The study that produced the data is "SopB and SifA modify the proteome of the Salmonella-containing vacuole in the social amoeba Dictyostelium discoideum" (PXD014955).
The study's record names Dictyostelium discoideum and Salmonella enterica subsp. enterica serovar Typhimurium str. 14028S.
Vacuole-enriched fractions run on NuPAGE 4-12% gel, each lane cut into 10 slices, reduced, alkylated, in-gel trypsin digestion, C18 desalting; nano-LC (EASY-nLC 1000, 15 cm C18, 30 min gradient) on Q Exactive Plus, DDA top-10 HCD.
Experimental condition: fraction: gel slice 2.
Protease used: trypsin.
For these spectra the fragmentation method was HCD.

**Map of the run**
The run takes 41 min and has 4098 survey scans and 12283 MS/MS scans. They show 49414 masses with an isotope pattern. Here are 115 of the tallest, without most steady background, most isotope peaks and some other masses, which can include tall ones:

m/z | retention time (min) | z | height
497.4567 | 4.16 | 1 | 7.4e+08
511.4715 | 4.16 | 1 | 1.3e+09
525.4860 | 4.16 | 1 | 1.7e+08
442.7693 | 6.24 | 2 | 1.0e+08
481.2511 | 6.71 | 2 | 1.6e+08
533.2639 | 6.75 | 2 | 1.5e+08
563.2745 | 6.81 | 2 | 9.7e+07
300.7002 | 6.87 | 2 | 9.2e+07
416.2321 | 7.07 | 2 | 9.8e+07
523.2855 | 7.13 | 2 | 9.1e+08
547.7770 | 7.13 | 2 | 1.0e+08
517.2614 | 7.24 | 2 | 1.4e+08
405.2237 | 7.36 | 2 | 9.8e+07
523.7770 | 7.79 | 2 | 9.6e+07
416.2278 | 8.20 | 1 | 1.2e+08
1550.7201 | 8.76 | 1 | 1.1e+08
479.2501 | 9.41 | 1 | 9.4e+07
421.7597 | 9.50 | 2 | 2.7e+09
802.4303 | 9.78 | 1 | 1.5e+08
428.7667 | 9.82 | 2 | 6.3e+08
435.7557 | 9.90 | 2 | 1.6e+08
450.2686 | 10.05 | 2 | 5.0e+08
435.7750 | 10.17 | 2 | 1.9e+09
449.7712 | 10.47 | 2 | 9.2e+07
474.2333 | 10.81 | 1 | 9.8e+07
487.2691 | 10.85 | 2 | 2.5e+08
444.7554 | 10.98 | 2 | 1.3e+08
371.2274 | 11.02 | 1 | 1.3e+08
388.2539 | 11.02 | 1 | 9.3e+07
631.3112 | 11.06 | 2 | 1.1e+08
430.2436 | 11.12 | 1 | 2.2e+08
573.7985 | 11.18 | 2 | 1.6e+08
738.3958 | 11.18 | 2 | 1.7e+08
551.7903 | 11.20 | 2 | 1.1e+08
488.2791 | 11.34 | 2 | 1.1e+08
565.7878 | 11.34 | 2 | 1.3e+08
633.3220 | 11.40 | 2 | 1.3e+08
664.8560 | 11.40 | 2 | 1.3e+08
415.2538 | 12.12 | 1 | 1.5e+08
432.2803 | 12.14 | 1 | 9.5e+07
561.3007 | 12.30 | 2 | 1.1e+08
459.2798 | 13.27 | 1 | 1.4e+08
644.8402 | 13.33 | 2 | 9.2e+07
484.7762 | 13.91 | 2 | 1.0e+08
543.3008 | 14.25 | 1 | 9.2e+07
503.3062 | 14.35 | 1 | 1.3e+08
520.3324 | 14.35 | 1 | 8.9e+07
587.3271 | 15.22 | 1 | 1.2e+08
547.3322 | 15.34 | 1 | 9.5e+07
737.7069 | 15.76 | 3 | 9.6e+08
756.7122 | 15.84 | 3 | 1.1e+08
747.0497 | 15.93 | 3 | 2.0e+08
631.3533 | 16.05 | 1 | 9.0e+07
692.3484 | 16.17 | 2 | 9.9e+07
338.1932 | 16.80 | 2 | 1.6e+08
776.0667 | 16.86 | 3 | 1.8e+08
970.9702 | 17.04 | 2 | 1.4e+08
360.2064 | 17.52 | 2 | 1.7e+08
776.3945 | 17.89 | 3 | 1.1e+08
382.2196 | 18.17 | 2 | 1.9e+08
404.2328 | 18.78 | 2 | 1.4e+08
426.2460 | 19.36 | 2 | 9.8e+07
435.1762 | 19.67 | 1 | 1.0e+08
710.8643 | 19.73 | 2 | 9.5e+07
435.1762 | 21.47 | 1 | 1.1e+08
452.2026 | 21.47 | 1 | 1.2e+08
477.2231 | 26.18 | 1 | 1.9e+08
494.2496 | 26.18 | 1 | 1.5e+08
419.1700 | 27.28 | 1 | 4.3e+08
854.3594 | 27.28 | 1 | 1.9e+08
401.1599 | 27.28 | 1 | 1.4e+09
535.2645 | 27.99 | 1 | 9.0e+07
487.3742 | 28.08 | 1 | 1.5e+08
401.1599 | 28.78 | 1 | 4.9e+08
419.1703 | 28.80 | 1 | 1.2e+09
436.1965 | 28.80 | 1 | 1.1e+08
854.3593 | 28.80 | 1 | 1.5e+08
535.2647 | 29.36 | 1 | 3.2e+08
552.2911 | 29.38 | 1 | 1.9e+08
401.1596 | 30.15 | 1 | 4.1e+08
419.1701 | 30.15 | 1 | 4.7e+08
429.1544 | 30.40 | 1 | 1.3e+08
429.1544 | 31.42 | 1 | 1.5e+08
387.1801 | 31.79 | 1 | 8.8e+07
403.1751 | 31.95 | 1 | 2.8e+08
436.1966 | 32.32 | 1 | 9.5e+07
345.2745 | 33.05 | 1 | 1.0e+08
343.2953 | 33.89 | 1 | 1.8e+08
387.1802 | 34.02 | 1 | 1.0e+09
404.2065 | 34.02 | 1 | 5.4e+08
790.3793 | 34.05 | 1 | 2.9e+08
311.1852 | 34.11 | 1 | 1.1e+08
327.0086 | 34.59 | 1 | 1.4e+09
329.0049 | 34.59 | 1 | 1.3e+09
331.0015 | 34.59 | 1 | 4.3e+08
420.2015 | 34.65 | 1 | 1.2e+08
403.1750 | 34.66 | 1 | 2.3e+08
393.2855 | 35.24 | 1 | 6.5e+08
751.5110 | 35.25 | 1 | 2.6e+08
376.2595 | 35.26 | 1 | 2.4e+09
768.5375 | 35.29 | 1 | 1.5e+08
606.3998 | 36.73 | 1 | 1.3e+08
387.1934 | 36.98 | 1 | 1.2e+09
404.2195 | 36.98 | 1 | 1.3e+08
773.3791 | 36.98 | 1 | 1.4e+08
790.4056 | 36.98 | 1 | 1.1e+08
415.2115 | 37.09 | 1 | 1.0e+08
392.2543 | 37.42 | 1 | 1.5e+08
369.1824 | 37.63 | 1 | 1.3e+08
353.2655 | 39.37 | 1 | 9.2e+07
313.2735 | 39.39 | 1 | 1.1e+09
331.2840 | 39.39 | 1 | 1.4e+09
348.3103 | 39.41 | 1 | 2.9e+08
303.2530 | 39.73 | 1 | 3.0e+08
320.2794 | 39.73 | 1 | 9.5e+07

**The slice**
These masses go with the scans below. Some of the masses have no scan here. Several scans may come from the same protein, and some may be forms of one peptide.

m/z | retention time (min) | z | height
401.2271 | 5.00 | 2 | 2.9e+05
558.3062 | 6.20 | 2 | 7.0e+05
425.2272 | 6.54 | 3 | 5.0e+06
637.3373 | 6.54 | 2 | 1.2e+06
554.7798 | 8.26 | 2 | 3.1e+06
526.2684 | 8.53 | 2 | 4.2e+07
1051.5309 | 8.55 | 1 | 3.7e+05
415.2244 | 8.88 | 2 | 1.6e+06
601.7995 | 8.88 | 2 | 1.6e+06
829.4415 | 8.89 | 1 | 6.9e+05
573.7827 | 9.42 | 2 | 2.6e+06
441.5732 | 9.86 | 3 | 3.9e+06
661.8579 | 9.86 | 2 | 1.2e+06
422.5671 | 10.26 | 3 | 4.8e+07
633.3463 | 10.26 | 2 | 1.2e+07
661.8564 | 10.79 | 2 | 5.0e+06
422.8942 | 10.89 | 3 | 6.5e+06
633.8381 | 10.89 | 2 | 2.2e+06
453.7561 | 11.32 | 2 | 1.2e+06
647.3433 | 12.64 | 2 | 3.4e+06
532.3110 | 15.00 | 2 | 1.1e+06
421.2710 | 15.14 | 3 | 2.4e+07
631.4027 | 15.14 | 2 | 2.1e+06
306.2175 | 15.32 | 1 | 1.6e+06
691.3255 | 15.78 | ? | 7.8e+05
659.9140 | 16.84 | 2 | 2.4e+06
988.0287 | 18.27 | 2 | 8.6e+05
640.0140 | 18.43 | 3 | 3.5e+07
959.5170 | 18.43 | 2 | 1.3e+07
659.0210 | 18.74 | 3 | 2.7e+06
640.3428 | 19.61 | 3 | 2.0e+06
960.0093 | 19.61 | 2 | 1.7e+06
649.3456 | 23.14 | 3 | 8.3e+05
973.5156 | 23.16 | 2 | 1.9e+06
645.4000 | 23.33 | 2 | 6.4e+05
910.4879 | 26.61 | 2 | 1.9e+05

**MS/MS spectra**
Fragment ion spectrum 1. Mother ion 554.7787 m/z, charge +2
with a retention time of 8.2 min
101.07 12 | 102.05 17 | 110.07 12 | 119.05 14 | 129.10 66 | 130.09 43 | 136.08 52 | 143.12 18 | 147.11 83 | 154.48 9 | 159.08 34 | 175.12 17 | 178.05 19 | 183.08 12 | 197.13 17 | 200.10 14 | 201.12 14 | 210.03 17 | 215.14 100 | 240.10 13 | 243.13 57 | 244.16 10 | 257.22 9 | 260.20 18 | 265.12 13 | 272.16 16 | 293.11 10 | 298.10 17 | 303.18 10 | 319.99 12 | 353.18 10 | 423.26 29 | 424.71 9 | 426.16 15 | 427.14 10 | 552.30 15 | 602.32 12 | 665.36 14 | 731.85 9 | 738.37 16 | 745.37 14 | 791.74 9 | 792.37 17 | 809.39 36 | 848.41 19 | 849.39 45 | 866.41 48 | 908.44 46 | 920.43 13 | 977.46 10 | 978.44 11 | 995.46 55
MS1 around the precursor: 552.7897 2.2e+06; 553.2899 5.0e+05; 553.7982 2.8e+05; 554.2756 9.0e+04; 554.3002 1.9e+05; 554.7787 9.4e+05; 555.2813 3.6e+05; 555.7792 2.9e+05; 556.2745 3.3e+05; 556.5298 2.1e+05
Marked peaks: y1 +K at 147.11, y2 +L at 260.20, y3 +Y at 423.26, y4 +E at 552.30, y5 +E(cam) at 738.37, y6 +Q at 866.41, y7 +E at 995.46, b2 +LE at 243.13, y1-H2O at 129.10, y1-NH3 at 130.09, y6-H2O at 848.41, y6-NH3 at 849.39, y6-H2O++ at 424.71, y7-H2O at 977.46, y7-NH3 at 978.44, b3-H2O at 353.18, a2 at 215.14, int. EY-CO at 265.12, int. EY at 293.11, immonium Q at 101.07, immonium E at 102.05, immonium Y at 136.08
Possible peptides:
1) LEQE(cam)EYLK: moderate

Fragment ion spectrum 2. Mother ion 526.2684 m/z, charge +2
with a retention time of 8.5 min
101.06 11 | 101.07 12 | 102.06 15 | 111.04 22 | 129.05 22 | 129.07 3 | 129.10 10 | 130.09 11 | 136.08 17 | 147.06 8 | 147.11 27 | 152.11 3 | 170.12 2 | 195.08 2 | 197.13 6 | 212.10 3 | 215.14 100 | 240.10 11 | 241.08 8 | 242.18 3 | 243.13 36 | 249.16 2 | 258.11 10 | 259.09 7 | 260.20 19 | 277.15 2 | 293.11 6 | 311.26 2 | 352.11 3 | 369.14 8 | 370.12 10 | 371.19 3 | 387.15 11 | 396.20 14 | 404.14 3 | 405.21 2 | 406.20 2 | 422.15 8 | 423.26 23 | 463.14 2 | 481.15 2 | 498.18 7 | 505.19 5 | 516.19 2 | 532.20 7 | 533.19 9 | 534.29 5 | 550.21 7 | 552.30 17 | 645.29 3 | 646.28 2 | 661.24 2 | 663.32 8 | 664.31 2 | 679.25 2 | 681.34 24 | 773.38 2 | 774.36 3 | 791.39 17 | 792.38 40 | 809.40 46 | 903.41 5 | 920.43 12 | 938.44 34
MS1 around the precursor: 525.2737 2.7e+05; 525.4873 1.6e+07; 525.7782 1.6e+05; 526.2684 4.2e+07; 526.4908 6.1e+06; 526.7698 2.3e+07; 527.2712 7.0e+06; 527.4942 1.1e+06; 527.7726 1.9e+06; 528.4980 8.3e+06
Marked peaks: y1 +K at 147.11, y2 +L at 260.20, y3 +Y at 423.26, y4 +E at 552.30, y5 +E at 681.34, y6 +Q at 809.40, y6++ at 405.21, y7 +E at 938.44, b2 +LE at 243.13, b3 +Q at 371.19, y1-H2O at 129.10, y1-NH3 at 130.09, y2-H2O at 242.18, y4-H2O at 534.29, y5-NH3 at 664.31, y6-H2O at 791.39, y6-NH3 at 792.38, y6-H2O++ at 396.20, y7-H2O at 920.43, a2 at 215.14, int. EQ-H2O at 240.10, int. EE-H2O at 241.08, int. YL-CO at 249.16, int. EQ at 258.11, int. EE at 259.09, int. YL at 277.15, int. EY at 293.11, int. EQE-H2O at 369.14, int. EQE at 387.15, int. EEY-H2O at 404.14, int. EYL at 406.20, int. EEY at 422.15, int. EQEE at 516.19, int. QEEY at 550.21, immonium Q at 101.07, immonium E at 102.06, immonium Y at 136.08
Possible peptides:
1) LEQEEYLK: very high

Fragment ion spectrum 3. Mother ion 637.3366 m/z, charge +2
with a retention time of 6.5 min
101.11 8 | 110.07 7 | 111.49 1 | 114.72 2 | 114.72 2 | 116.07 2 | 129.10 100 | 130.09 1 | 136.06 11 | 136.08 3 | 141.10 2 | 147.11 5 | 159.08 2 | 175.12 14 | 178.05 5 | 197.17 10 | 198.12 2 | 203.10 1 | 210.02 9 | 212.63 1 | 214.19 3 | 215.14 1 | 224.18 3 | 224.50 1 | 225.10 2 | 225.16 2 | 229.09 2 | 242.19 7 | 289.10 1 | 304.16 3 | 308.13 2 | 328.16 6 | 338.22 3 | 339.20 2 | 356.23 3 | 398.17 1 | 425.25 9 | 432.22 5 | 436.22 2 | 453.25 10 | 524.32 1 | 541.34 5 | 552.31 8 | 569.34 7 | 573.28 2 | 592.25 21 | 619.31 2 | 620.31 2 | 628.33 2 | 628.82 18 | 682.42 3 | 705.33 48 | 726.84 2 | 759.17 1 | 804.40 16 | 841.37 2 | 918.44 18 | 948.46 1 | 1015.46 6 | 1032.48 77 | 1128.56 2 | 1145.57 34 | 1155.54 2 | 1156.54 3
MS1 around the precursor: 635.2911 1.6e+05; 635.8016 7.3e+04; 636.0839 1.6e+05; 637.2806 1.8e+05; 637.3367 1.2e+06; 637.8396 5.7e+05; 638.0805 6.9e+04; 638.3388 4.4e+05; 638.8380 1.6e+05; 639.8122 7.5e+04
Marked peaks: y1 +R at 175.12, y2 +E at 304.16, y3 +Q at 432.22, y4 +C(cam) at 592.25, y5 +L at 705.33, y6 +V at 804.40, y7 +N at 918.44, y8 +N at 1032.48, y9 +I at 1145.57, y9++ at 573.28, b2 +KI at 242.19, b3 +N at 356.23, b5 +NV at 569.34, b6 +L at 682.42, y8-NH3 at 1015.46, b2-H2O at 224.18, b2-NH3 at 225.16, b3-H2O at 338.22, b3-NH3 at 339.20, b4-NH3 at 453.25, b5-NH3 at 552.31, a1 at 101.11, a2 at 214.19, a5 at 541.34, parent-H2O++ at 628.33, parent-NH3++ at 628.82, int. NN at 229.09, int. C(cam)Q at 289.10, int. NNV at 328.16
Possible peptides:
1) KINNVLC(cam)QER: very high

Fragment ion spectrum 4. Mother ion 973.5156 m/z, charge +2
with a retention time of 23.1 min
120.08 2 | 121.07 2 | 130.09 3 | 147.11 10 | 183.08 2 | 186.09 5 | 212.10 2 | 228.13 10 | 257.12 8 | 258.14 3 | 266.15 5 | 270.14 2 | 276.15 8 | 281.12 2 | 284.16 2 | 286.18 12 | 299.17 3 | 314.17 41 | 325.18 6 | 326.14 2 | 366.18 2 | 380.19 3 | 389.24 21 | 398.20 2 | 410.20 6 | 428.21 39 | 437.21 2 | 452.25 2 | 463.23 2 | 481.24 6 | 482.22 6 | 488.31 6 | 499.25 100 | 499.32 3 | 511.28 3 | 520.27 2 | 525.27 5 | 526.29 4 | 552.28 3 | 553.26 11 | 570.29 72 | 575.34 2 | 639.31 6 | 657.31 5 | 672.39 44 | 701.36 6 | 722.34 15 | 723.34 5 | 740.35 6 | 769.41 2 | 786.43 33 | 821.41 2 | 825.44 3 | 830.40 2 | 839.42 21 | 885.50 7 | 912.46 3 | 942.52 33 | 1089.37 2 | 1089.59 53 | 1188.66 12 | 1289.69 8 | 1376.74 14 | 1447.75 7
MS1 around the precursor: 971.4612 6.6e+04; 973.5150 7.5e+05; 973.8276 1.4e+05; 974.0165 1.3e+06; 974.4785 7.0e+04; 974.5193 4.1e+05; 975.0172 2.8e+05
Marked peaks: y1 +K at 147.11, y2 +E at 276.15, y3 +L at 389.24, y4 +V at 488.31, y5 +S at 575.34, y6 +P at 672.39, y7 +N at 786.43, y8 +V at 885.50, y9 +G at 942.52, y10 +F at 1089.59, y11 +V at 1188.66, y13 +ST at 1376.74, b3 +(fo)-TAL at 314.17, b4 +N at 428.21, b5 +A at 499.25, b6 +A at 570.29, b7 +S at 657.31, y1-NH3 at 130.09, y2-H2O at 258.14, b2-H2O at 183.08, b4-H2O at 410.20, b5-H2O at 481.24, b5-NH3 at 482.22, b6-H2O at 552.28, b6-NH3 at 553.26, b7-H2O at 639.31, b8-H2O at 740.35, b9-H2O at 839.42, a3 at 286.18, int. NA at 186.09, int. NP at 212.10, int. LN at 228.13, int. NAA at 257.12, int. PSV-H2O at 266.15, int. PSV at 284.16, int. ALN at 299.17, int. VNPS at 398.20, immonium F at 120.08
Possible peptides:
1) (fo)-TALNAASTVFGVNPSVLEK: high

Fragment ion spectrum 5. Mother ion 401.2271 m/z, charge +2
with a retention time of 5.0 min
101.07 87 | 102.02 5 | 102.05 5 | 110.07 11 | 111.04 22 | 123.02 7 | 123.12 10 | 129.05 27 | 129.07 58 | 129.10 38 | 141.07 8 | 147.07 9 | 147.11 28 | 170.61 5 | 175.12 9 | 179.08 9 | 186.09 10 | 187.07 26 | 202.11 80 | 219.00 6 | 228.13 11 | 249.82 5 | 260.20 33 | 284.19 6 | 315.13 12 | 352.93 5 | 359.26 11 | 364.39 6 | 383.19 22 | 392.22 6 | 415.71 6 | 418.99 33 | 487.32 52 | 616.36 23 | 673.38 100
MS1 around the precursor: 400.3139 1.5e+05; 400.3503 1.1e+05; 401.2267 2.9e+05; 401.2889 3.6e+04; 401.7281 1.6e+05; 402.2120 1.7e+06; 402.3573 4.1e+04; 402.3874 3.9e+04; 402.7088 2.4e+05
Marked peaks: y1 +K at 147.11, y2 +L at 260.20, y3 +V at 359.26, y5 +GA at 487.32, y6 +E at 616.36, y7 +G at 673.38, b2 +GA at 129.07, b3 +G at 186.09, b4 +E at 315.13, y1-H2O at 129.10, a2 at 101.07, parent-H2O++ at 392.22, int. GE at 187.07, int. GAV at 228.13, immonium E at 102.05
Possible peptides:
1) GAGEGAVLK: very high

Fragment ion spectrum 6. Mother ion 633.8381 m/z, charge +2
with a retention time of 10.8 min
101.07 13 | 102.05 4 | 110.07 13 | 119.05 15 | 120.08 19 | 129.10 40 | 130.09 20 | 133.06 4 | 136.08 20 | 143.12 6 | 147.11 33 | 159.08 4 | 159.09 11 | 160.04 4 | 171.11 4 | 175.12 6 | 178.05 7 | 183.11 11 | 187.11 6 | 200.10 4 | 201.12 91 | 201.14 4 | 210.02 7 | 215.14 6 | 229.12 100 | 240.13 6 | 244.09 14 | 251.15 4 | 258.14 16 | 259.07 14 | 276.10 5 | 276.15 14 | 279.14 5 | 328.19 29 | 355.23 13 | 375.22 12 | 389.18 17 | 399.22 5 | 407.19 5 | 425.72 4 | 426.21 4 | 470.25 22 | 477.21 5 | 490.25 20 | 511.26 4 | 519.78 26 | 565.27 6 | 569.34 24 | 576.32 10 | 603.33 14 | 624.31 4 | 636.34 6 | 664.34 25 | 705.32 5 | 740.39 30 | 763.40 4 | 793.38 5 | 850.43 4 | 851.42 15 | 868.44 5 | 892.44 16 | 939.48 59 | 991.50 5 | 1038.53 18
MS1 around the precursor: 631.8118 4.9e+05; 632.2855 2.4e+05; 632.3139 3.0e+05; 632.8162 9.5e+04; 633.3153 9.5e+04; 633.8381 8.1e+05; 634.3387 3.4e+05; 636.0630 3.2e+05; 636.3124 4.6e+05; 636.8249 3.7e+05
Marked peaks: y1 +K at 147.11, y2 +E at 276.15, y3 +V at 375.22, y4 +N(deam) at 490.25, y5 +L at 603.33, y6 +H at 740.39, y7 +Q at 868.44, y8 +A at 939.48, y8++ at 470.25, y9++ +V at 519.78, y10++ +L at 576.32, b2 +DL at 229.12, b3 +V at 328.19, b4 +A at 399.22, b6 +QH at 664.34, b8 +LN(deam) at 892.44, y1-H2O at 129.10, y1-NH3 at 130.09, y2-H2O at 258.14, y7-H2O at 850.43, y7-NH3 at 851.42, y7-H2O++ at 425.72, y7-NH3++ at 426.21, y9-NH3++ at 511.26, a2 at 201.12, int. VA-CO at 143.12, int. VA at 171.11, int. AQ at 200.10, int. HL at 251.15, immonium Q at 101.07, immonium E at 102.05, immonium H at 110.07
Possible peptides:
1) DLVAQHLN(deam)VEK: very high

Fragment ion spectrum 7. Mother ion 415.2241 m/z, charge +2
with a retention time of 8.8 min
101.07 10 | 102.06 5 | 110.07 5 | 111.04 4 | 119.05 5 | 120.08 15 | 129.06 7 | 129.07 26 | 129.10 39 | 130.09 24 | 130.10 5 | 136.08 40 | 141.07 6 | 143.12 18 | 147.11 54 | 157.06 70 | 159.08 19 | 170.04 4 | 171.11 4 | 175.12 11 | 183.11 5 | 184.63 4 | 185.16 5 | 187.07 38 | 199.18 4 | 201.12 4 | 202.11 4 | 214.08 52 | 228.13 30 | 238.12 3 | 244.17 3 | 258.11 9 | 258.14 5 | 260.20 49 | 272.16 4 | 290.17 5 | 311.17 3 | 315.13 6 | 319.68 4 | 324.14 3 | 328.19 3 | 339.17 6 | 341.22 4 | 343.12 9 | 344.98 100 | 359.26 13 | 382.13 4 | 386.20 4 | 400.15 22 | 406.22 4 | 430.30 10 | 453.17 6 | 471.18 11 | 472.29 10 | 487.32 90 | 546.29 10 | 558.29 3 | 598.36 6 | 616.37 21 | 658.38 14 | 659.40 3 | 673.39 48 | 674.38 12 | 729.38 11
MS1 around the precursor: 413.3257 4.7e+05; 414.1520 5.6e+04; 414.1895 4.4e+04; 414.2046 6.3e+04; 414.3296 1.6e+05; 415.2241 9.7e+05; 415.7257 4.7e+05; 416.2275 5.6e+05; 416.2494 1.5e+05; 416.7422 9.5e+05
Compared with scan 5, the neutral mass is about 27.99 Da heavier. Shared peaks include that scan's y1, y2, y3, y5, y6 and y7. Shifted by that mass: that scan's b2 to 157.06, b3 to 214.08, b4 to 343.12.
Marked peaks: y1 +K at 147.11, y2 +L at 260.20, y3 +V at 359.26, y4 +A at 430.30, y5 +G at 487.32, y5++ at 244.17, y6 +E at 616.37, y7 +G at 673.39, b2 +(fo)-GA at 157.06, b3 +G at 214.08, b4 +E at 343.12, b5 +G at 400.15, b6 +A at 471.18, y1-H2O at 129.10, y1-NH3 at 130.09, y6-H2O at 598.36, y7-H2O++ at 328.19, b5-H2O at 382.13, b6-H2O at 453.17, a2 at 129.07, a4 at 315.13, parent-H2O++ at 406.22, int. AV-CO at 143.12, int. GE-CO at 159.08, int. AV at 171.11, int. GE at 187.07, int. GAV at 228.13, int. AGE at 258.11, int. GAVL at 341.22, immonium E at 102.06
Possible peptides:
1) (fo)-GAGEGAVLK: high

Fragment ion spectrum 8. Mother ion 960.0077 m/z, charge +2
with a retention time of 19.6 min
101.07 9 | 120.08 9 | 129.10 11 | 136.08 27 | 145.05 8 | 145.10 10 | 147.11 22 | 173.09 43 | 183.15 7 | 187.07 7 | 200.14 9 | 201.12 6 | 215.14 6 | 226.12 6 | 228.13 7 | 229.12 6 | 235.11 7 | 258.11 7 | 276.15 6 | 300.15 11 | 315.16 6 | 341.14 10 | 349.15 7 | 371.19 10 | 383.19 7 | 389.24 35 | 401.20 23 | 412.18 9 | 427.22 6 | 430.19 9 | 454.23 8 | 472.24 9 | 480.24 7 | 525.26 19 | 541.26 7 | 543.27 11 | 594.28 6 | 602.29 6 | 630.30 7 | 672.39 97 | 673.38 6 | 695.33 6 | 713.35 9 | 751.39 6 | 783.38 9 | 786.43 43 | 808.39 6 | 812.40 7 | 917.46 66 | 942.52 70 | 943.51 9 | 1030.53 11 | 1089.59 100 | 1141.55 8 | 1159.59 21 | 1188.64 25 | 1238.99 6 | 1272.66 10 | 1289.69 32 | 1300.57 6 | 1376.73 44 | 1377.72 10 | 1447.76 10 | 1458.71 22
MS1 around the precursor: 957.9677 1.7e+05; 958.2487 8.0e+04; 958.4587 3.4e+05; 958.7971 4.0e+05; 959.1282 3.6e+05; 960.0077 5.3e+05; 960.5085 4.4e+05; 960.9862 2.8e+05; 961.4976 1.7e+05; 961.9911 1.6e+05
Compared with scan 4, this peptide measures about 27.02 Da lighter. Recurring here: that scan's y2, y3, y6, y7, y9, y10, y11 and y13. Shifted by that mass: scan 4's b4 to 401.20, b5 to 472.24, b6 to 543.27, b7 to 630.30.
Marked peaks: y1 +K at 147.11, y2 +E at 276.15, y3 +L at 389.24, y6 +PSV at 672.39, y7 +N at 786.43, y9 +GV at 942.52, y10 +F at 1089.59, y11 +V at 1188.64, y12 +T at 1289.69, y13 +S at 1376.73, y14 +A at 1447.76, b2 +TA at 173.09, b4 +LN(deam) at 401.20, b5 +A at 472.24, b6 +A at 543.27, b7 +S at 630.30, y1-H2O at 129.10, y12-NH3 at 1272.66, y15-NH3++ at 751.39, b4-H2O at 383.19, b5-H2O at 454.23, b6-H2O at 525.26, b8-H2O at 713.35, b9-H2O at 812.40, a2 at 145.10, int. N(deam)A at 187.07, int. TV at 201.12, int. LN(deam) at 229.12, int. N(deam)AA at 258.11, int. ALN(deam) at 300.15, int. ALN(deam)A at 371.19, immonium F at 120.08
Possible peptides:
1) TALN(deam)AASTVFGVNPSVLEK: very high

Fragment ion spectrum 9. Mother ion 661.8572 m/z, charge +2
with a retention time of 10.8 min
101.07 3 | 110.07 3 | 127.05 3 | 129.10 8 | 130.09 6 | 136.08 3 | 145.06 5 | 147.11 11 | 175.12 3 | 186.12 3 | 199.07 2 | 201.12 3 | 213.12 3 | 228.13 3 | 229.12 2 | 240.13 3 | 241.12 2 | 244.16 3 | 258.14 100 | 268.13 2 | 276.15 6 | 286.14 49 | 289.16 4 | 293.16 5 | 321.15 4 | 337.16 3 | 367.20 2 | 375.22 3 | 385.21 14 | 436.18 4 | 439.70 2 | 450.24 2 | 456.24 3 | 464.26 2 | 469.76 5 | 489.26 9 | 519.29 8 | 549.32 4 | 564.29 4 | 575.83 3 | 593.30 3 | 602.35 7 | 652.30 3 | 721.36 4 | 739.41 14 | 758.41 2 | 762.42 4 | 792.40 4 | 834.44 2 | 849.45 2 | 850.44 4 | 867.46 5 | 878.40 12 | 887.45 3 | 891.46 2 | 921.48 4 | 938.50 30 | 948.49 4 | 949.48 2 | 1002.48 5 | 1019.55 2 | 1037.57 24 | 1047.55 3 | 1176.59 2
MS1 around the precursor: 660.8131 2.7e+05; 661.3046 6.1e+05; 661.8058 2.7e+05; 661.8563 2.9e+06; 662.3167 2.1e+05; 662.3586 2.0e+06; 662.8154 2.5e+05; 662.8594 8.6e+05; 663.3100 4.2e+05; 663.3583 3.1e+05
Relative to scan 6, the neutral mass is about 56.04 Da heavier. Shared peaks include scan 6's y1, y2 and y3. Shifted by that mass: scan 6's b8 to 948.49.
Marked peaks: y1 +K at 147.11, y2 +E at 276.15, y3 +V at 375.22, y4 +N at 489.26, y5 +L at 602.35, y6 +H at 739.41, y7 +Q at 867.46, y8 +A at 938.50, y8++ at 469.76, y9 +V at 1037.57, y9++ at 519.29, y10++ +L at 575.83, b2 +D(cam)L at 286.14, b3 +V at 385.21, b4 +A at 456.24, b6 +QH at 721.36, b7 +L at 834.44, b8 +N at 948.49, b9 +V at 1047.55, b10 +E at 1176.59, y1-H2O at 129.10, y1-NH3 at 130.09, y7-H2O at 849.45, y7-NH3 at 850.44, y8-NH3 at 921.48, y9-H2O at 1019.55, b2-H2O at 268.13, b3-H2O at 367.20, a1 at 145.06, a2 at 258.14, int. VE-CO at 201.12, int. LN at 228.13, int. VE at 229.12, int. AQH at 337.16, int. AQHL at 450.24, int. HLNV at 464.26, immonium Q at 101.07, immonium H at 110.07
Possible peptides:
1) D(cam)LVAQHLNVEK: moderate
2) (cam)-DLVAQHLNVEK: very low
The peaks do not settle the modification site.

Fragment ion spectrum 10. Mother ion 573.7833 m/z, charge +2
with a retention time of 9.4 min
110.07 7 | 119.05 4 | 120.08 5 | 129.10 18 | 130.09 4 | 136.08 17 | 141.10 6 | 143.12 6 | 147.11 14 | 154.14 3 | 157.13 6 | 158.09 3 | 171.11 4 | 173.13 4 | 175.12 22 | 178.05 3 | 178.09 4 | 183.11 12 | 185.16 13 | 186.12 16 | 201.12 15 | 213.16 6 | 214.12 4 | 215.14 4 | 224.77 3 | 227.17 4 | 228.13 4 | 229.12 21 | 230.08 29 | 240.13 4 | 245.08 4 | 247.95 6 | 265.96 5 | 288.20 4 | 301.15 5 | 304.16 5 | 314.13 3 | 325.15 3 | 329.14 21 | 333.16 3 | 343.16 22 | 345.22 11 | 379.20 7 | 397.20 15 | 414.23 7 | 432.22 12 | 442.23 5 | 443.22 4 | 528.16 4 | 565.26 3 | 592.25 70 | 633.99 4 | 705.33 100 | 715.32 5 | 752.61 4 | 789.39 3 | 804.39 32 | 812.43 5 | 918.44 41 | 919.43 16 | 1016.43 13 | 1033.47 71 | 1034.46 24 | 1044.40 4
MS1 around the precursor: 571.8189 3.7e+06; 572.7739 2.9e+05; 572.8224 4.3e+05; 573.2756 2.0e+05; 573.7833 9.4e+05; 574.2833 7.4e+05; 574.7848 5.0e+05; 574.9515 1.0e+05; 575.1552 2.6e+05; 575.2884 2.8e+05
Relative to scan 3, this peptide measures about 127.11 Da lighter. The peaks in common include scan 3's y1, y2, y3, y4, y5, y6 and y7. Moved by the same mass: that scan's b3 to 229.12 (b2 here), b5 to 442.23 (b4 here).
Marked peaks: y1 +R at 175.12, y2 +E at 304.16, y3 +Q at 432.22, y4 +C(cam) at 592.25, y5 +L at 705.33, y6 +V at 804.39, y7 +N at 918.44, y8 +N(deam) at 1033.47, b2 +IN(deam) at 229.12, b3 +N at 343.16, b4 +V at 442.23, y1-NH3 at 158.09, y8-NH3 at 1016.43, b3-H2O at 325.15, a2 at 201.12, parent-NH3++ at 565.26, int. VL-CO at 185.16, int. NV-CO at 186.12, int. VL at 213.16, int. NV at 214.12, int. N(deam)N at 230.08, int. N(deam)NV at 329.14
Possible peptides:
1) IN(deam)NVLC(cam)QER: high
2) INN(deam)VLC(cam)QER: very low
The peaks do not settle the modification site.

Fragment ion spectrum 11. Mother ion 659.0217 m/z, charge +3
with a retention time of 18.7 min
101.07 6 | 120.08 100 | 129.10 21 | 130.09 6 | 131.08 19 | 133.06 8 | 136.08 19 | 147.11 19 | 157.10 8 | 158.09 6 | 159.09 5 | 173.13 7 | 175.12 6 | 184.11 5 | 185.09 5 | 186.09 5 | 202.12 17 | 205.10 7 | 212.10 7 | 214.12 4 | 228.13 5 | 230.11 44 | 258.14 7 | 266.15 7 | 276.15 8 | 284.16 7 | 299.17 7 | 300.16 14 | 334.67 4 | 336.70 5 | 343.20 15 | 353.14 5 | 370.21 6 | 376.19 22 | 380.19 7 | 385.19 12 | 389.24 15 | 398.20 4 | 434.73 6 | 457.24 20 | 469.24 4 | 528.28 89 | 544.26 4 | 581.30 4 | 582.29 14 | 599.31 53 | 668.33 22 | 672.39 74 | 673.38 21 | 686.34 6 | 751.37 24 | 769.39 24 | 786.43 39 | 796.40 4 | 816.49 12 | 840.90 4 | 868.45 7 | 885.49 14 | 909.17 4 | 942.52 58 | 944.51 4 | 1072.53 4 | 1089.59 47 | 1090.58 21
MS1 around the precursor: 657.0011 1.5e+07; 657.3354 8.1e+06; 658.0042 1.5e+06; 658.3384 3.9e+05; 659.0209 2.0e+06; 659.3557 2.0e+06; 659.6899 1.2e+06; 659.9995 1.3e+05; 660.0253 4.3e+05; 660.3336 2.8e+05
Relative to scan 4, this peptide measures about 29.03 Da heavier. Recurring here: that scan's y1, y2, y3, y6, y7, y9 and y10. Moved by the same mass: scan 4's b3 to 343.20, b4 to 457.24, b5 to 528.28, b6 to 599.31, b7 to 686.34.
Marked peaks: y1 +K at 147.11, y2 +E at 276.15, y3 +L at 389.24, y6 +PSV at 672.39, y6++ at 336.70, y7 +N at 786.43, y9 +GV at 942.52, y10 +F at 1089.59, b2 +(cam)-TA at 230.11, b3 +L at 343.20, b4 +N at 457.24, b5 +A at 528.28, b6 +A at 599.31, b7 +S at 686.34, y1-H2O at 129.10, y1-NH3 at 130.09, y2-H2O at 258.14, b2-H2O at 212.10, b6-H2O at 581.30, b6-NH3 at 582.29, b7-H2O at 668.33, b8-H2O at 769.39, b9-H2O at 868.45, b11-H2O at 1072.53, a1 at 131.08, a2 at 202.12, int. GV at 157.10, int. NA-CO at 158.09, int. PS at 185.09, int. NA at 186.09, int. FG at 205.10, int. VN at 214.12, int. LN at 228.13, int. PSV-H2O at 266.15, int. PSV at 284.16, int. ALN at 299.17, int. ALNA at 370.21, int. VNPS at 398.20, immonium F at 120.08
Possible peptides:
1) (cam)-TALNAASTVFGVNPSVLEK: moderate

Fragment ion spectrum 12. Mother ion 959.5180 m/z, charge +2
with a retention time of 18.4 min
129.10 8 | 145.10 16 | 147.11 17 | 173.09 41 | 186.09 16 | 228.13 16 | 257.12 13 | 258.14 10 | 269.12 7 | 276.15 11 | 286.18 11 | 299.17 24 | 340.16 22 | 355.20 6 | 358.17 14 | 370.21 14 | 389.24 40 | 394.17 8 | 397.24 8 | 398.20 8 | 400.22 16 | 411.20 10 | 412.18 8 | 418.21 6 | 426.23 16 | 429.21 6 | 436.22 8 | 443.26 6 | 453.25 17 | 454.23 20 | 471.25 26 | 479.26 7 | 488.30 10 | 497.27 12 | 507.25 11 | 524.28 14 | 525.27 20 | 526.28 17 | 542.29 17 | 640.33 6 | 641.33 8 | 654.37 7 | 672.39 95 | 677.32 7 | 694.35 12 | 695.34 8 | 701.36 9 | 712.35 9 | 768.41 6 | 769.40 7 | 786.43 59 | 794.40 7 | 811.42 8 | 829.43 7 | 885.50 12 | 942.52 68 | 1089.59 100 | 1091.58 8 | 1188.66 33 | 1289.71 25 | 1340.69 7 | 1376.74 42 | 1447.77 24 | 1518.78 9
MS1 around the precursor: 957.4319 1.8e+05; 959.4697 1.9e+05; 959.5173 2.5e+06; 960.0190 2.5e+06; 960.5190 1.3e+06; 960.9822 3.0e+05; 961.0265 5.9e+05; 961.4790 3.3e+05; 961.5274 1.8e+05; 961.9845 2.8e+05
Compared with scan 8, the neutral mass is about 0.98 Da lighter. Recurring here: scan 8's y6, y7, y9, y10, y11, y12, y13 and y14. Shifted by that mass: that scan's b4 to 400.22, b5 to 471.25, b6 to 542.29.
Marked peaks: y1 +K at 147.11, y2 +E at 276.15, y3 +L at 389.24, y4 +V at 488.30, y6 +PS at 672.39, y7 +N at 786.43, y8 +V at 885.50, y9 +G at 942.52, y10 +F at 1089.59, y11 +V at 1188.66, y12 +T at 1289.71, y13 +S at 1376.74, y14 +A at 1447.77, b2 +TA at 173.09, b3 +L at 286.18, b4 +N at 400.22, b5 +A at 471.25, b6 +A at 542.29, b9 +STV at 829.43, y1-H2O at 129.10, y2-H2O at 258.14, y7-NH3 at 769.40, b5-H2O at 453.25, b5-NH3 at 454.23, b6-H2O at 524.28, b6-NH3 at 525.27, b8-H2O at 712.35, b9-H2O at 811.42, a2 at 145.10, a5 at 443.26, int. NA at 186.09, int. LN at 228.13, int. NAA at 257.12, int. ALN at 299.17, int. ALNA at 370.21, int. PSVL at 397.24, int. VNPS at 398.20, int. FGVN at 418.21
Possible peptides:
1) TALNAASTVFGVNPSVLEK: very high

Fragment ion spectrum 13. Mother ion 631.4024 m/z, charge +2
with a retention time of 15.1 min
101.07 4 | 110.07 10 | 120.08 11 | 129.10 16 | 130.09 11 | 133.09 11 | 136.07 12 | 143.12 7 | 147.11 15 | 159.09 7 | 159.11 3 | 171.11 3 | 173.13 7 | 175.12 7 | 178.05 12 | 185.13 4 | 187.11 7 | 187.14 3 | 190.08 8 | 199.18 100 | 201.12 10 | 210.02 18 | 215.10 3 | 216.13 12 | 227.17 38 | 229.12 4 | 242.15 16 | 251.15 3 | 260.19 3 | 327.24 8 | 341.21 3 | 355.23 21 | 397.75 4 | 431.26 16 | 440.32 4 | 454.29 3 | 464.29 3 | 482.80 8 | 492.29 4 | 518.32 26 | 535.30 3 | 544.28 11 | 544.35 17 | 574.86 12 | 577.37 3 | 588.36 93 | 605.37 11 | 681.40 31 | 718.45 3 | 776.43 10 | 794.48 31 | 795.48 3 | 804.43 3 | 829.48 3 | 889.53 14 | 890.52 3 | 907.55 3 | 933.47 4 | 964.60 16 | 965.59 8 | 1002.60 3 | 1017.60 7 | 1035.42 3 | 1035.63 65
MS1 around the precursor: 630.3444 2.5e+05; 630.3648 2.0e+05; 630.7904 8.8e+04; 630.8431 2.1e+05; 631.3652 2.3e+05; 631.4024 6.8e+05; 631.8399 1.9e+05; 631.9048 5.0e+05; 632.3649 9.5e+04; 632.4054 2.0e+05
Marked peaks: y1 +K at 147.11, y2 +I at 260.19, y4 +GN at 431.26, y6 +HL at 681.40, y6++ at 341.21, y7 +L at 794.48, y7++ at 397.75, y8++ +I at 454.29, y9 +G at 964.60, y9++ at 482.80, y10 +A at 1035.63, y10++ at 518.32, y11++ +I at 574.86, b2 +II at 227.17, b4 +AG at 355.23, b7 +ILH at 718.45, b10 +LGN at 1002.60, y1-H2O at 129.10, y1-NH3 at 130.09, a2 at 199.18, a4 at 327.24, int. GI-CO at 143.12, int. GI at 171.11, int. IA at 185.13, int. IAG at 242.15, int. LH at 251.15, immonium H at 110.07
Possible peptides:
1) IIAGILHLGNIK: very high

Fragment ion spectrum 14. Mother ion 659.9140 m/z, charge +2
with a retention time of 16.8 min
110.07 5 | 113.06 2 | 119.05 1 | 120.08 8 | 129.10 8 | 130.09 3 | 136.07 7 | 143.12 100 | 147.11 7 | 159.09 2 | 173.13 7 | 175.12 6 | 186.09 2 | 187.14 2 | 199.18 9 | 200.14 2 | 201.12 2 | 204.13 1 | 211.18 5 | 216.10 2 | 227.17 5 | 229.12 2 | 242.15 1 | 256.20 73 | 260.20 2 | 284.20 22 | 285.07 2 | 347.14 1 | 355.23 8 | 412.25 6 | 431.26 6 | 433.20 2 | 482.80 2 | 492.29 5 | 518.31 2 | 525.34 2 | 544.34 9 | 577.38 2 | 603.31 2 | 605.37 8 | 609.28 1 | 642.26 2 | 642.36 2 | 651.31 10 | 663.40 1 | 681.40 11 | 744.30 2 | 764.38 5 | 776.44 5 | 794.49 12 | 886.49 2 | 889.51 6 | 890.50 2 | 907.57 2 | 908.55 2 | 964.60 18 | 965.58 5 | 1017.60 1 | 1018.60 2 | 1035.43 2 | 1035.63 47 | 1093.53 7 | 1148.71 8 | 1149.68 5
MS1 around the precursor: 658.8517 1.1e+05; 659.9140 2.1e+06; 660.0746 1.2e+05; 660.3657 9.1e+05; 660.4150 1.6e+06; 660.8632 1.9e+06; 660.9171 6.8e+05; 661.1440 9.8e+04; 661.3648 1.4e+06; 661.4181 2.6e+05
Against scan 13, the neutral mass is about 57.02 Da heavier. Shared peaks include that scan's y2, y4, y6, y7, y9, y9++, y10 and y10++. Shifted by that mass: that scan's b2 to 284.20, b4 to 412.25.
Marked peaks: y1 +K at 147.11, y2 +I at 260.20, y4 +GN at 431.26, y5 +L at 544.34, y6 +H at 681.40, y7 +L at 794.49, y8 +I at 907.57, y9 +G at 964.60, y9++ at 482.80, y10 +A at 1035.63, y10++ at 518.31, y11 +I at 1148.71, b2 +(cam)-II at 284.20, b3 +A at 355.23, b4 +G at 412.25, b5 +I at 525.34, y1-H2O at 129.10, y1-NH3 at 130.09, y10-NH3 at 1018.60, a1 at 143.12, a2 at 256.20, int. IL-CO at 199.18, int. IL at 227.17, int. IAG at 242.15, immonium H at 110.07
Possible peptides:
1) (cam)-IIAGILHLGNIK: moderate

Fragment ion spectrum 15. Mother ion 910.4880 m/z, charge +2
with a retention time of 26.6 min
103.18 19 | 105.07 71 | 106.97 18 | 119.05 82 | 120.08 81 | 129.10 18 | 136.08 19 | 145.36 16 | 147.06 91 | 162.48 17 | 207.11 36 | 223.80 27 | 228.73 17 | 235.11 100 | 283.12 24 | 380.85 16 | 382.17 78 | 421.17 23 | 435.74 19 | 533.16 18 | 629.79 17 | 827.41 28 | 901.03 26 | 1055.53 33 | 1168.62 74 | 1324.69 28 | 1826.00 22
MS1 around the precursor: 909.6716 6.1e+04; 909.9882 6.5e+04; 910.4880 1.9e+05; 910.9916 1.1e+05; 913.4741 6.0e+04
Marked peaks: y7 at 827.41, y9 +DI at 1055.53, y10 +L at 1168.62, y12 +GV at 1324.69, b2 +AY at 235.11, b3 +F at 382.17, y1-H2O at 129.10, a2 at 207.11, int. SGFE at 421.17, immonium F at 120.08, immonium Y at 136.08
Possible peptides:
1) AYFIGVLDISGFEIFK at M+1: high

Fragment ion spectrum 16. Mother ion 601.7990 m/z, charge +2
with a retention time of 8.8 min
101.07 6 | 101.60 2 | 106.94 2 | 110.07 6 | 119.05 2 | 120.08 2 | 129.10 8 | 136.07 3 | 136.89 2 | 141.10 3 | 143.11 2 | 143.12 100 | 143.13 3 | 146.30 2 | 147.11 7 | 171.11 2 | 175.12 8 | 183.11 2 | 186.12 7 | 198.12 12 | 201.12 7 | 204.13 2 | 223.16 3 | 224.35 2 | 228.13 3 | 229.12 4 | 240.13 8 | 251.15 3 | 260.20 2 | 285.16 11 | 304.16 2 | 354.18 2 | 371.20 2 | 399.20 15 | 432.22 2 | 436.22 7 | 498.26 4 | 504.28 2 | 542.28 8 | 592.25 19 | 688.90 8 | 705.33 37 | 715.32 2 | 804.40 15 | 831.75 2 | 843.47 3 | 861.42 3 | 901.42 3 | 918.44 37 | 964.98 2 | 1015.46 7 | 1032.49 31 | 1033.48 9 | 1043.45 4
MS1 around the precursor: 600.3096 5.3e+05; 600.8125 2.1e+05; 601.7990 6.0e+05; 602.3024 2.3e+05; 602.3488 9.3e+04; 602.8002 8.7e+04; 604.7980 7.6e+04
Against scan 10, the neutral mass is about 56.03 Da heavier. Shared peaks include scan 10's y1, y2, y3, y4, y5, y6 and y7. Moved by the same mass: that scan's b2 to 285.16, b3 to 399.20, b4 to 498.26.
Marked peaks: y1 +R at 175.12, y2 +E at 304.16, y3 +Q at 432.22, y4 +C(cam) at 592.25, y5 +L at 705.33, y6 +V at 804.40, y7 +N at 918.44, y8 +N at 1032.49, b1 +(cam)-I at 171.11, b2 +N at 285.16, b3 +N at 399.20, b4 +V at 498.26, y7-NH3 at 901.42, y8-NH3 at 1015.46, a1 at 143.12, a3 at 371.20, immonium Q at 101.07
Possible peptides:
1) (cam)-INNVLC(cam)QER: high

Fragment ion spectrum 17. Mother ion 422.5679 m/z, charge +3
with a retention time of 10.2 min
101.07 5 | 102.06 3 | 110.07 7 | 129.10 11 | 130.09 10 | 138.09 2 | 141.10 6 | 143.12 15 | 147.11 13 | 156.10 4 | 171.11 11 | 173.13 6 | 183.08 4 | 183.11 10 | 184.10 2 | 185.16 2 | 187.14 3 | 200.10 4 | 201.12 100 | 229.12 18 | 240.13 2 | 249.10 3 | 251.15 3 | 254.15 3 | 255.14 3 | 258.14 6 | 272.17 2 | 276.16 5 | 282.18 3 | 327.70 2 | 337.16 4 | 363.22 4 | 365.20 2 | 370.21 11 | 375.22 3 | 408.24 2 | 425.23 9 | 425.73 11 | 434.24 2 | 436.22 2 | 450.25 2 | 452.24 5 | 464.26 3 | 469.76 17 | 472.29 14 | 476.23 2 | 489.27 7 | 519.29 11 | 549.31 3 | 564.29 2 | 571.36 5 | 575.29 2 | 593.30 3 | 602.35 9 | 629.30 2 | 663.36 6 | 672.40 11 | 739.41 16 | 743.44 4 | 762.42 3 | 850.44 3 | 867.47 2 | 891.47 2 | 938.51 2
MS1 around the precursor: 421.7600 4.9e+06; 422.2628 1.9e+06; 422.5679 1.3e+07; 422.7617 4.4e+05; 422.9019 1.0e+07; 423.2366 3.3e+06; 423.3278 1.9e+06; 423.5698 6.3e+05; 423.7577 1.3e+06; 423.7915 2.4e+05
Against scan 6, the neutral mass is about 0.98 Da lighter. The peaks in common include scan 6's b2, y1, y2 and y3. Shifted by that mass: that scan's b8 to 891.47, y4 to 489.27, y5 to 602.35, y6 to 739.41, y7 to 867.47.
Marked peaks: y1 +K at 147.11, y2 +E at 276.16, y3 +V at 375.22, y4 +N at 489.27, y5 +L at 602.35, y6 +H at 739.41, y6++ at 370.21, y7 +Q at 867.47, y7++ at 434.24, y8 +A at 938.51, y8++ at 469.76, y9++ +V at 519.29, b2 +DL at 229.12, b8 at 891.47, y1-H2O at 129.10, y1-NH3 at 130.09, y2-H2O at 258.14, y7-NH3 at 850.44, y7-H2O++ at 425.23, y7-NH3++ at 425.73, a2 at 201.12, int. AQ at 200.10, int. HL at 251.15, int. AQH at 337.16, int. AQHL at 450.25, int. HLNV at 464.26, immonium Q at 101.07, immonium E at 102.06, immonium H at 110.07
Possible peptides:
1) DLVAQHLNVEK: very high
Probably co-isolated: VATVSLPR/2 at m/z 421.76, with b2 at 171.11, y2 at 272.17, y4 at 472.29, y5 at 571.36, y6 at 672.40, y7 at 743.44

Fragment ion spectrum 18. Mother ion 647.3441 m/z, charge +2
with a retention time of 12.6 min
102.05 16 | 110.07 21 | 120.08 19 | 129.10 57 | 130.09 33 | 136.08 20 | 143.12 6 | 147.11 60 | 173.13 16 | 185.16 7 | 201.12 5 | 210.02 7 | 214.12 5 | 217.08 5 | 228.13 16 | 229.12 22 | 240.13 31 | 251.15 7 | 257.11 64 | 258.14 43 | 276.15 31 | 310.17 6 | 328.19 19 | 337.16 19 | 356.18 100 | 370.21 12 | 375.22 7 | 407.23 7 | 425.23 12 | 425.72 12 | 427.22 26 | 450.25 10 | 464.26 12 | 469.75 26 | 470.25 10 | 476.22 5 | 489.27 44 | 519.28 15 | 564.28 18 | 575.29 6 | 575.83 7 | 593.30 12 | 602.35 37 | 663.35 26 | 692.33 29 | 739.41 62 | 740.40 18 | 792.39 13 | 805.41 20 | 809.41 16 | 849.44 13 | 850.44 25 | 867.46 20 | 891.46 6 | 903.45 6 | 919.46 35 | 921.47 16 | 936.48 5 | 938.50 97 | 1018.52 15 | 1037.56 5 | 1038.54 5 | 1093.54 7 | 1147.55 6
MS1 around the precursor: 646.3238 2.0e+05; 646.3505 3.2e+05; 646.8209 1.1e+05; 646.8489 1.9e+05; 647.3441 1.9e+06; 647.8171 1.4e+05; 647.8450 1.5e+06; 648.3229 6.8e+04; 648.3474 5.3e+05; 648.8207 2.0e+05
Against scan 17, this peptide measures about 27.99 Da heavier. Shared peaks include scan 17's y4, y5, y6, y6++, y7, y8, y8++ and y9++. Moved by the same mass: scan 17's b2 to 257.11, b8 to 919.46.
Marked peaks: y1 +K at 147.11, y2 +E at 276.15, y3 +V at 375.22, y4 +N at 489.27, y5 +L at 602.35, y6 +H at 739.41, y6++ at 370.21, y7 +Q at 867.46, y8 +A at 938.50, y8++ at 469.75, y9 +V at 1037.56, y9++ at 519.28, y10++ +L at 575.83, b2 +(fo)-DL at 257.11, b3 +V at 356.18, b4 +A at 427.22, b6 +QH at 692.33, b7 +L at 805.41, b8 +N at 919.46, b9 +V at 1018.52, b10 +E at 1147.55, y1-H2O at 129.10, y1-NH3 at 130.09, y2-H2O at 258.14, y7-H2O at 849.44, y7-NH3 at 850.44, y7-H2O++ at 425.23, y7-NH3++ at 425.72, y8-NH3 at 921.47, a2 at 229.12, a3 at 328.19, a8 at 891.46, int. NV at 214.12, int. LN at 228.13, int. HL at 251.15, int. AQH at 337.16, int. AQHL at 450.25, int. HLNV at 464.26, immonium E at 102.05, immonium H at 110.07
Possible peptides:
1) (fo)-DLVAQHLNVEK: high

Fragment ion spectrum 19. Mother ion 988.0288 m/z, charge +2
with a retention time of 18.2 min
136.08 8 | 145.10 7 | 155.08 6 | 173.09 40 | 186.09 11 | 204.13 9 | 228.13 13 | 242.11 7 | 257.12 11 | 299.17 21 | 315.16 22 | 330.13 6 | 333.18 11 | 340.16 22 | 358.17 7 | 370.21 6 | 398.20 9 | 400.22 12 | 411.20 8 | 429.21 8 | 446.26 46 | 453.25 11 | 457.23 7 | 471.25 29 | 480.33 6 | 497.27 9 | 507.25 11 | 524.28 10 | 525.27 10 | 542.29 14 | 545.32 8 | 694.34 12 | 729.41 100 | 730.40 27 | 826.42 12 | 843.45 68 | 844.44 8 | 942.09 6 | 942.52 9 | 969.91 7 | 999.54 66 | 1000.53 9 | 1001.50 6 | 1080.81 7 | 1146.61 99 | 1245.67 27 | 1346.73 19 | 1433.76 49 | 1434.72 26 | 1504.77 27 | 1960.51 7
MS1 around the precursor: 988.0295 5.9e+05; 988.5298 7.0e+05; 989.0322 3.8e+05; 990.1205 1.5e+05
Compared with scan 12, this peptide measures about 57.02 Da heavier. Recurring here: scan 12's b2, b4, b5 and b6. Moved by the same mass: scan 12's y2 to 333.18, y3 to 446.26, y4 to 545.32, y6 to 729.41, y7 to 843.45.
Marked peaks: y2 +E(cam)K at 333.18, y3 +L at 446.26, y4 +V at 545.32, y6 +PS at 729.41, y7 +N at 843.45, y8 +V at 942.52, y9 +G at 999.54, y10 +F at 1146.61, y11 +V at 1245.67, y12 +T at 1346.73, y13 +S at 1433.76, b2 +TA at 173.09, b4 +LN at 400.22, b5 +A at 471.25, b6 +A at 542.29, y2-H2O at 315.16, y7-NH3 at 826.42, b2-H2O at 155.08, b5-H2O at 453.25, b6-H2O at 524.28, b6-NH3 at 525.27, a2 at 145.10, int. NA at 186.09, int. LN at 228.13, int. NAA at 257.12, int. ALN at 299.17, int. ALNA at 370.21, int. VNPS at 398.20
Possible peptides:
1) TALNAASTVFGVNPSVLE(cam)K: low
2) TALNAASTVFGVNPSVLEK(cam): very low
The peaks do not settle the modification site.

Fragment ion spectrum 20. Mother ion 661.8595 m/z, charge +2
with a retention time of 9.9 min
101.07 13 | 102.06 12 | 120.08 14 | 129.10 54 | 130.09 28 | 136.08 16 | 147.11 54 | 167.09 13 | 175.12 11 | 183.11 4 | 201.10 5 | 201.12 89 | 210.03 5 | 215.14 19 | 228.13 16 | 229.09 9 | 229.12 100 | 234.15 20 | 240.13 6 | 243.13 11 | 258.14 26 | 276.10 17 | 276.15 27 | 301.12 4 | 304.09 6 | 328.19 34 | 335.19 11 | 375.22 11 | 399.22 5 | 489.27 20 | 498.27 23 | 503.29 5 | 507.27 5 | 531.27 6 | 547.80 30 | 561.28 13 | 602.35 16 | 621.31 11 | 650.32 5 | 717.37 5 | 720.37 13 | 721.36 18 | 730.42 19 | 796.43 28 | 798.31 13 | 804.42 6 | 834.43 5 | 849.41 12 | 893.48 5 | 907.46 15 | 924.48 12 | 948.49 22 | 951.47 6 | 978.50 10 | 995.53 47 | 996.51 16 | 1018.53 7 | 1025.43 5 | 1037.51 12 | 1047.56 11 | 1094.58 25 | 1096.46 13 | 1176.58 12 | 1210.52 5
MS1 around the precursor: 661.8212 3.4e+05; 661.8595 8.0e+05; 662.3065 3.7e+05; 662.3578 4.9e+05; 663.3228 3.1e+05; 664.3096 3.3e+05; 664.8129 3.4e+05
Against scan 17, the neutral mass is about 57.02 Da heavier. Recurring here: scan 17's b2, y1, y2, y3, y4 and y5. Shifted by that mass, divided by the ion's charge: that scan's b8 to 948.49, y6 to 796.43, y7 to 924.48, y8 to 995.53, y8++ to 498.27.
Marked peaks: y1 +K at 147.11, y2 +E at 276.15, y3 +V at 375.22, y4 +N at 489.27, y5 +L at 602.35, y6 +H(cam) at 796.43, y7 +Q at 924.48, y8 +A at 995.53, y8++ at 498.27, y9 +V at 1094.58, y9++ at 547.80, b2 +DL at 229.12, b3 +V at 328.19, b4 +A at 399.22, b6 +QH(cam) at 721.36, b8 +LN at 948.49, b9 +V at 1047.56, y1-H2O at 129.10, y1-NH3 at 130.09, y2-H2O at 258.14, y7-NH3 at 907.46, y8-NH3 at 978.50, a2 at 201.12, int. LN at 228.13, int. AQH(cam)L at 507.27, immonium Q at 101.07, immonium E at 102.06
Possible peptides:
1) DLVAQH(cam)LNVEK: high

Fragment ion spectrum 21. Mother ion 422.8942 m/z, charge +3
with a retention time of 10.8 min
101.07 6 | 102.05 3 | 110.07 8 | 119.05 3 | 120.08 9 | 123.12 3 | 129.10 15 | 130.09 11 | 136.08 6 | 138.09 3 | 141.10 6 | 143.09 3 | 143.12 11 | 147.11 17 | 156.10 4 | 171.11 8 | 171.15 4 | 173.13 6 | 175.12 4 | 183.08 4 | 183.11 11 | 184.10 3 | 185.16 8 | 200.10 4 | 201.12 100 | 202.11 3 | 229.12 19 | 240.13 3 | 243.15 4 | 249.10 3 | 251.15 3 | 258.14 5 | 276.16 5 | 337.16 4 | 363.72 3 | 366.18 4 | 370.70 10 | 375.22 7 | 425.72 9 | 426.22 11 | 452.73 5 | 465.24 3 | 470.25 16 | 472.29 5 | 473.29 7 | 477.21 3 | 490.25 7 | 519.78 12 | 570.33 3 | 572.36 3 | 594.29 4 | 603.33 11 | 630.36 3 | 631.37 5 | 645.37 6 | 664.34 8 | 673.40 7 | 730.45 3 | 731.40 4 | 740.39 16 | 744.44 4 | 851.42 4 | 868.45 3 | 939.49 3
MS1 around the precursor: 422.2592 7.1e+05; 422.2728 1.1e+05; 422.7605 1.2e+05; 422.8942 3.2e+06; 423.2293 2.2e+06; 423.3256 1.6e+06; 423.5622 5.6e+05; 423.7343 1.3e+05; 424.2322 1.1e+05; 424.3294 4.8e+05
The same neutral mass as scan 6, in a different charge state and at about the same time. Recurring here: scan 6's y3, y4, y5, y6, y7, y8, y8++ and y9++.
Marked peaks: y1 +K at 147.11, y2 +E at 276.16, y3 +V at 375.22, y4 +N(deam) at 490.25, y5 +L at 603.33, y6 +H at 740.39, y6++ at 370.70, y7 +Q at 868.45, y8 +A at 939.49, y8++ at 470.25, y9++ +V at 519.78, b2 +DL at 229.12, b6 at 664.34, y1-H2O at 129.10, y1-NH3 at 130.09, y2-H2O at 258.14, y7-NH3 at 851.42, y7-H2O++ at 425.72, y7-NH3++ at 426.22, a2 at 201.12, int. VA-CO at 143.12, int. VA at 171.11, int. AQ at 200.10, int. HL at 251.15, int. AQH at 337.16, int. HLN(deam) at 366.18, int. HLN(deam)V at 465.24, immonium Q at 101.07, immonium E at 102.05, immonium H at 110.07
Possible peptides:
1) DLVAQHLN(deam)VEK: very high

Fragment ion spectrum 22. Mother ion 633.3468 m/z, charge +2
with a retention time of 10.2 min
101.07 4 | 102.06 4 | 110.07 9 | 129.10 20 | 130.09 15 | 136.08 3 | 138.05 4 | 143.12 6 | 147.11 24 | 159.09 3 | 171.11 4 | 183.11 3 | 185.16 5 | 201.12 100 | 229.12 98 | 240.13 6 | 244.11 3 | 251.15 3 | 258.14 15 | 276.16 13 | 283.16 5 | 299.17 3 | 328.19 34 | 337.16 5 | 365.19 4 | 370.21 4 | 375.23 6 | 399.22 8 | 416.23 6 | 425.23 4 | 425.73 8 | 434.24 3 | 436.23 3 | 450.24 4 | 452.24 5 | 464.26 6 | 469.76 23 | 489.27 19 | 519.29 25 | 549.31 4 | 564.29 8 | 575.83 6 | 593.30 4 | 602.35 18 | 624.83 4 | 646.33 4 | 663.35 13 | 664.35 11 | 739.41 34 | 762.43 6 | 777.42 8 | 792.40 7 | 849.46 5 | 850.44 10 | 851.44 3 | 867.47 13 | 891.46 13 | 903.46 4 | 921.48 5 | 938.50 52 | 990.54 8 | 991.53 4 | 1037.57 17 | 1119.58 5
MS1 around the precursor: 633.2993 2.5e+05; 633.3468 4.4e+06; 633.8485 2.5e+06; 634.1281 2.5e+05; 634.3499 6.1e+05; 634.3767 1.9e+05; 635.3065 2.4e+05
Same neutral mass as scan 17, at another charge and at about the same time. The peaks in common include scan 17's y5, y6, y6++, y7, y7++, y8, y8++ and y9++.
Marked peaks: y1 +K at 147.11, y2 +E at 276.16, y3 +V at 375.23, y4 +N at 489.27, y5 +L at 602.35, y6 +H at 739.41, y6++ at 370.21, y7 +Q at 867.47, y7++ at 434.24, y8 +A at 938.50, y8++ at 469.76, y9 +V at 1037.57, y9++ at 519.29, y10++ +L at 575.83, b2 +DL at 229.12, b3 +V at 328.19, b4 +A at 399.22, b6 +QH at 664.35, b7 +L at 777.42, b8 +N at 891.46, b9 +V at 990.54, b10 +E at 1119.58, y1-H2O at 129.10, y1-NH3 at 130.09, y2-H2O at 258.14, y7-H2O at 849.46, y7-NH3 at 850.44, y7-H2O++ at 425.23, y7-NH3++ at 425.73, y8-NH3 at 921.48, b6-H2O at 646.33, a2 at 201.12, parent-NH3++ at 624.83, int. VA-CO at 143.12, int. VA at 171.11, int. HL at 251.15, int. VAQ at 299.17, int. AQH at 337.16, int. HLN at 365.19, int. VAQH at 436.23, int. AQHL at 450.24, int. HLNV at 464.26, immonium Q at 101.07, immonium E at 102.06, immonium H at 110.07
Possible peptides:
1) DLVAQHLNVEK: very high

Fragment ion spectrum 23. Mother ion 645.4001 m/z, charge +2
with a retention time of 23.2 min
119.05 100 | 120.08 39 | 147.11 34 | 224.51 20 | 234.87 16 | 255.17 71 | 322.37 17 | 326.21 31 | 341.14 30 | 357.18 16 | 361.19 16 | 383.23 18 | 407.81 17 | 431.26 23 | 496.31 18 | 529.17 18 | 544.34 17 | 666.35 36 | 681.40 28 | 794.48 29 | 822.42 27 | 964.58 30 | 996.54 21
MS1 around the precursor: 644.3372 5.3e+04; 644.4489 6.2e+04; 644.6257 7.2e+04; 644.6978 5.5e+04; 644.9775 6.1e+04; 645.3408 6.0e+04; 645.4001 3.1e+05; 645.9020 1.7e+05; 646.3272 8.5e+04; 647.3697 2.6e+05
Against scan 13, the neutral mass is about 28.00 Da heavier. The peaks in common include scan 13's y1, y4, y6, y7 and y9. Shifted by that mass: that scan's b2 to 255.17, b4 to 383.23.
Marked peaks: y1 +K at 147.11, y4 +GNI at 431.26, y5 +L at 544.34, y6 +H at 681.40, y7 +L at 794.48, y9 +GI at 964.58, b2 +(fo)-II at 255.17, b3 +A at 326.21, b4 +G at 383.23, b5 +I at 496.31
Possible peptides:
1) (fo)-IIAGILHLGNIK: high

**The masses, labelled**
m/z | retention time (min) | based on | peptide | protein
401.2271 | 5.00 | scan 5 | GAGEGAVLK | mhcA
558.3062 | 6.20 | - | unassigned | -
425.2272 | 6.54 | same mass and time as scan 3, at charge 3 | KINNVLC(cam)QER | mhcA
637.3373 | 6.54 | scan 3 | KINNVLC(cam)QER | mhcA
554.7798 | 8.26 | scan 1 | LEQE(cam)EYLK (uncertain) | mhcA, if the peptide is right
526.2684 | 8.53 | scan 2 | LEQEEYLK | mhcA
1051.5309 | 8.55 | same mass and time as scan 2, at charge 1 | LEQEEYLK | mhcA
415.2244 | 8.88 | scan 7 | (fo)-GAGEGAVLK | mhcA
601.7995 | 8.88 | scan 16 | (cam)-INNVLC(cam)QER | mhcA
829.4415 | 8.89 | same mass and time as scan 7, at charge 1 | (fo)-GAGEGAVLK | mhcA
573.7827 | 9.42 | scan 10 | IN(deam)NVLC(cam)QER (site uncertain) | mhcA
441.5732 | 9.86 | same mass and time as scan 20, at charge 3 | DLVAQH(cam)LNVEK | mhcA
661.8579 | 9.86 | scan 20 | DLVAQH(cam)LNVEK | mhcA
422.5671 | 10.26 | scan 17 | DLVAQHLNVEK | mhcA
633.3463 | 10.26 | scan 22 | DLVAQHLNVEK | mhcA
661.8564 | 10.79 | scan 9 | D(cam)LVAQHLNVEK (site uncertain) | mhcA
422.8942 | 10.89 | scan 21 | DLVAQHLN(deam)VEK | mhcA
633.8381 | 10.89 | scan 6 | DLVAQHLN(deam)VEK | mhcA
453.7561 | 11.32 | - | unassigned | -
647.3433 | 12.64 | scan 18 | (fo)-DLVAQHLNVEK | mhcA
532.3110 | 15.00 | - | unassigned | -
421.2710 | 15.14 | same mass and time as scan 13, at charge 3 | IIAGILHLGNIK | mhcA
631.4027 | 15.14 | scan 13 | IIAGILHLGNIK | mhcA
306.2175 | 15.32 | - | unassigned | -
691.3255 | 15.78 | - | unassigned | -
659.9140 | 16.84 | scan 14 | (cam)-IIAGILHLGNIK (uncertain) | mhcA, if the peptide is right
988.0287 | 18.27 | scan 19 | TALNAASTVFGVNPSVLE(cam)K (uncertain) | mhcA, if the peptide is right
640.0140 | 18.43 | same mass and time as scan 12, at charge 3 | TALNAASTVFGVNPSVLEK | mhcA
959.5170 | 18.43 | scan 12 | TALNAASTVFGVNPSVLEK | mhcA
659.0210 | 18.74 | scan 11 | (cam)-TALNAASTVFGVNPSVLEK (uncertain) | mhcA, if the peptide is right
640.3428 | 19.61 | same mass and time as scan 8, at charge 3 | TALN(deam)AASTVFGVNPSVLEK | mhcA
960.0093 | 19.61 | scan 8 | TALN(deam)AASTVFGVNPSVLEK | mhcA
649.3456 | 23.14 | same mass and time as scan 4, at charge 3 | (fo)-TALNAASTVFGVNPSVLEK | mhcA
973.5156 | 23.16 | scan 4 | (fo)-TALNAASTVFGVNPSVLEK | mhcA
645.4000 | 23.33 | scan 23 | (fo)-IIAGILHLGNIK | mhcA
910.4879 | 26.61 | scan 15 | AYFIGVLDISGFEIFK at M+1 | mhcA

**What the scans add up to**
- Scans 2, 3, 4, 5, 6, 7, 8, 9, 10, 12, 13, 15, 16, 17, 18, 20, 21, 22 and 23: 8 peptides of Myosin-2 heavy chain (mhcA, P08799). These scans cover residues 347-358, 362-370, 373-391, 403-413, 436-445, 447-462 and 489-496 of its 2116 residues. Scans 1, 11, 14 and 19 may belong here too.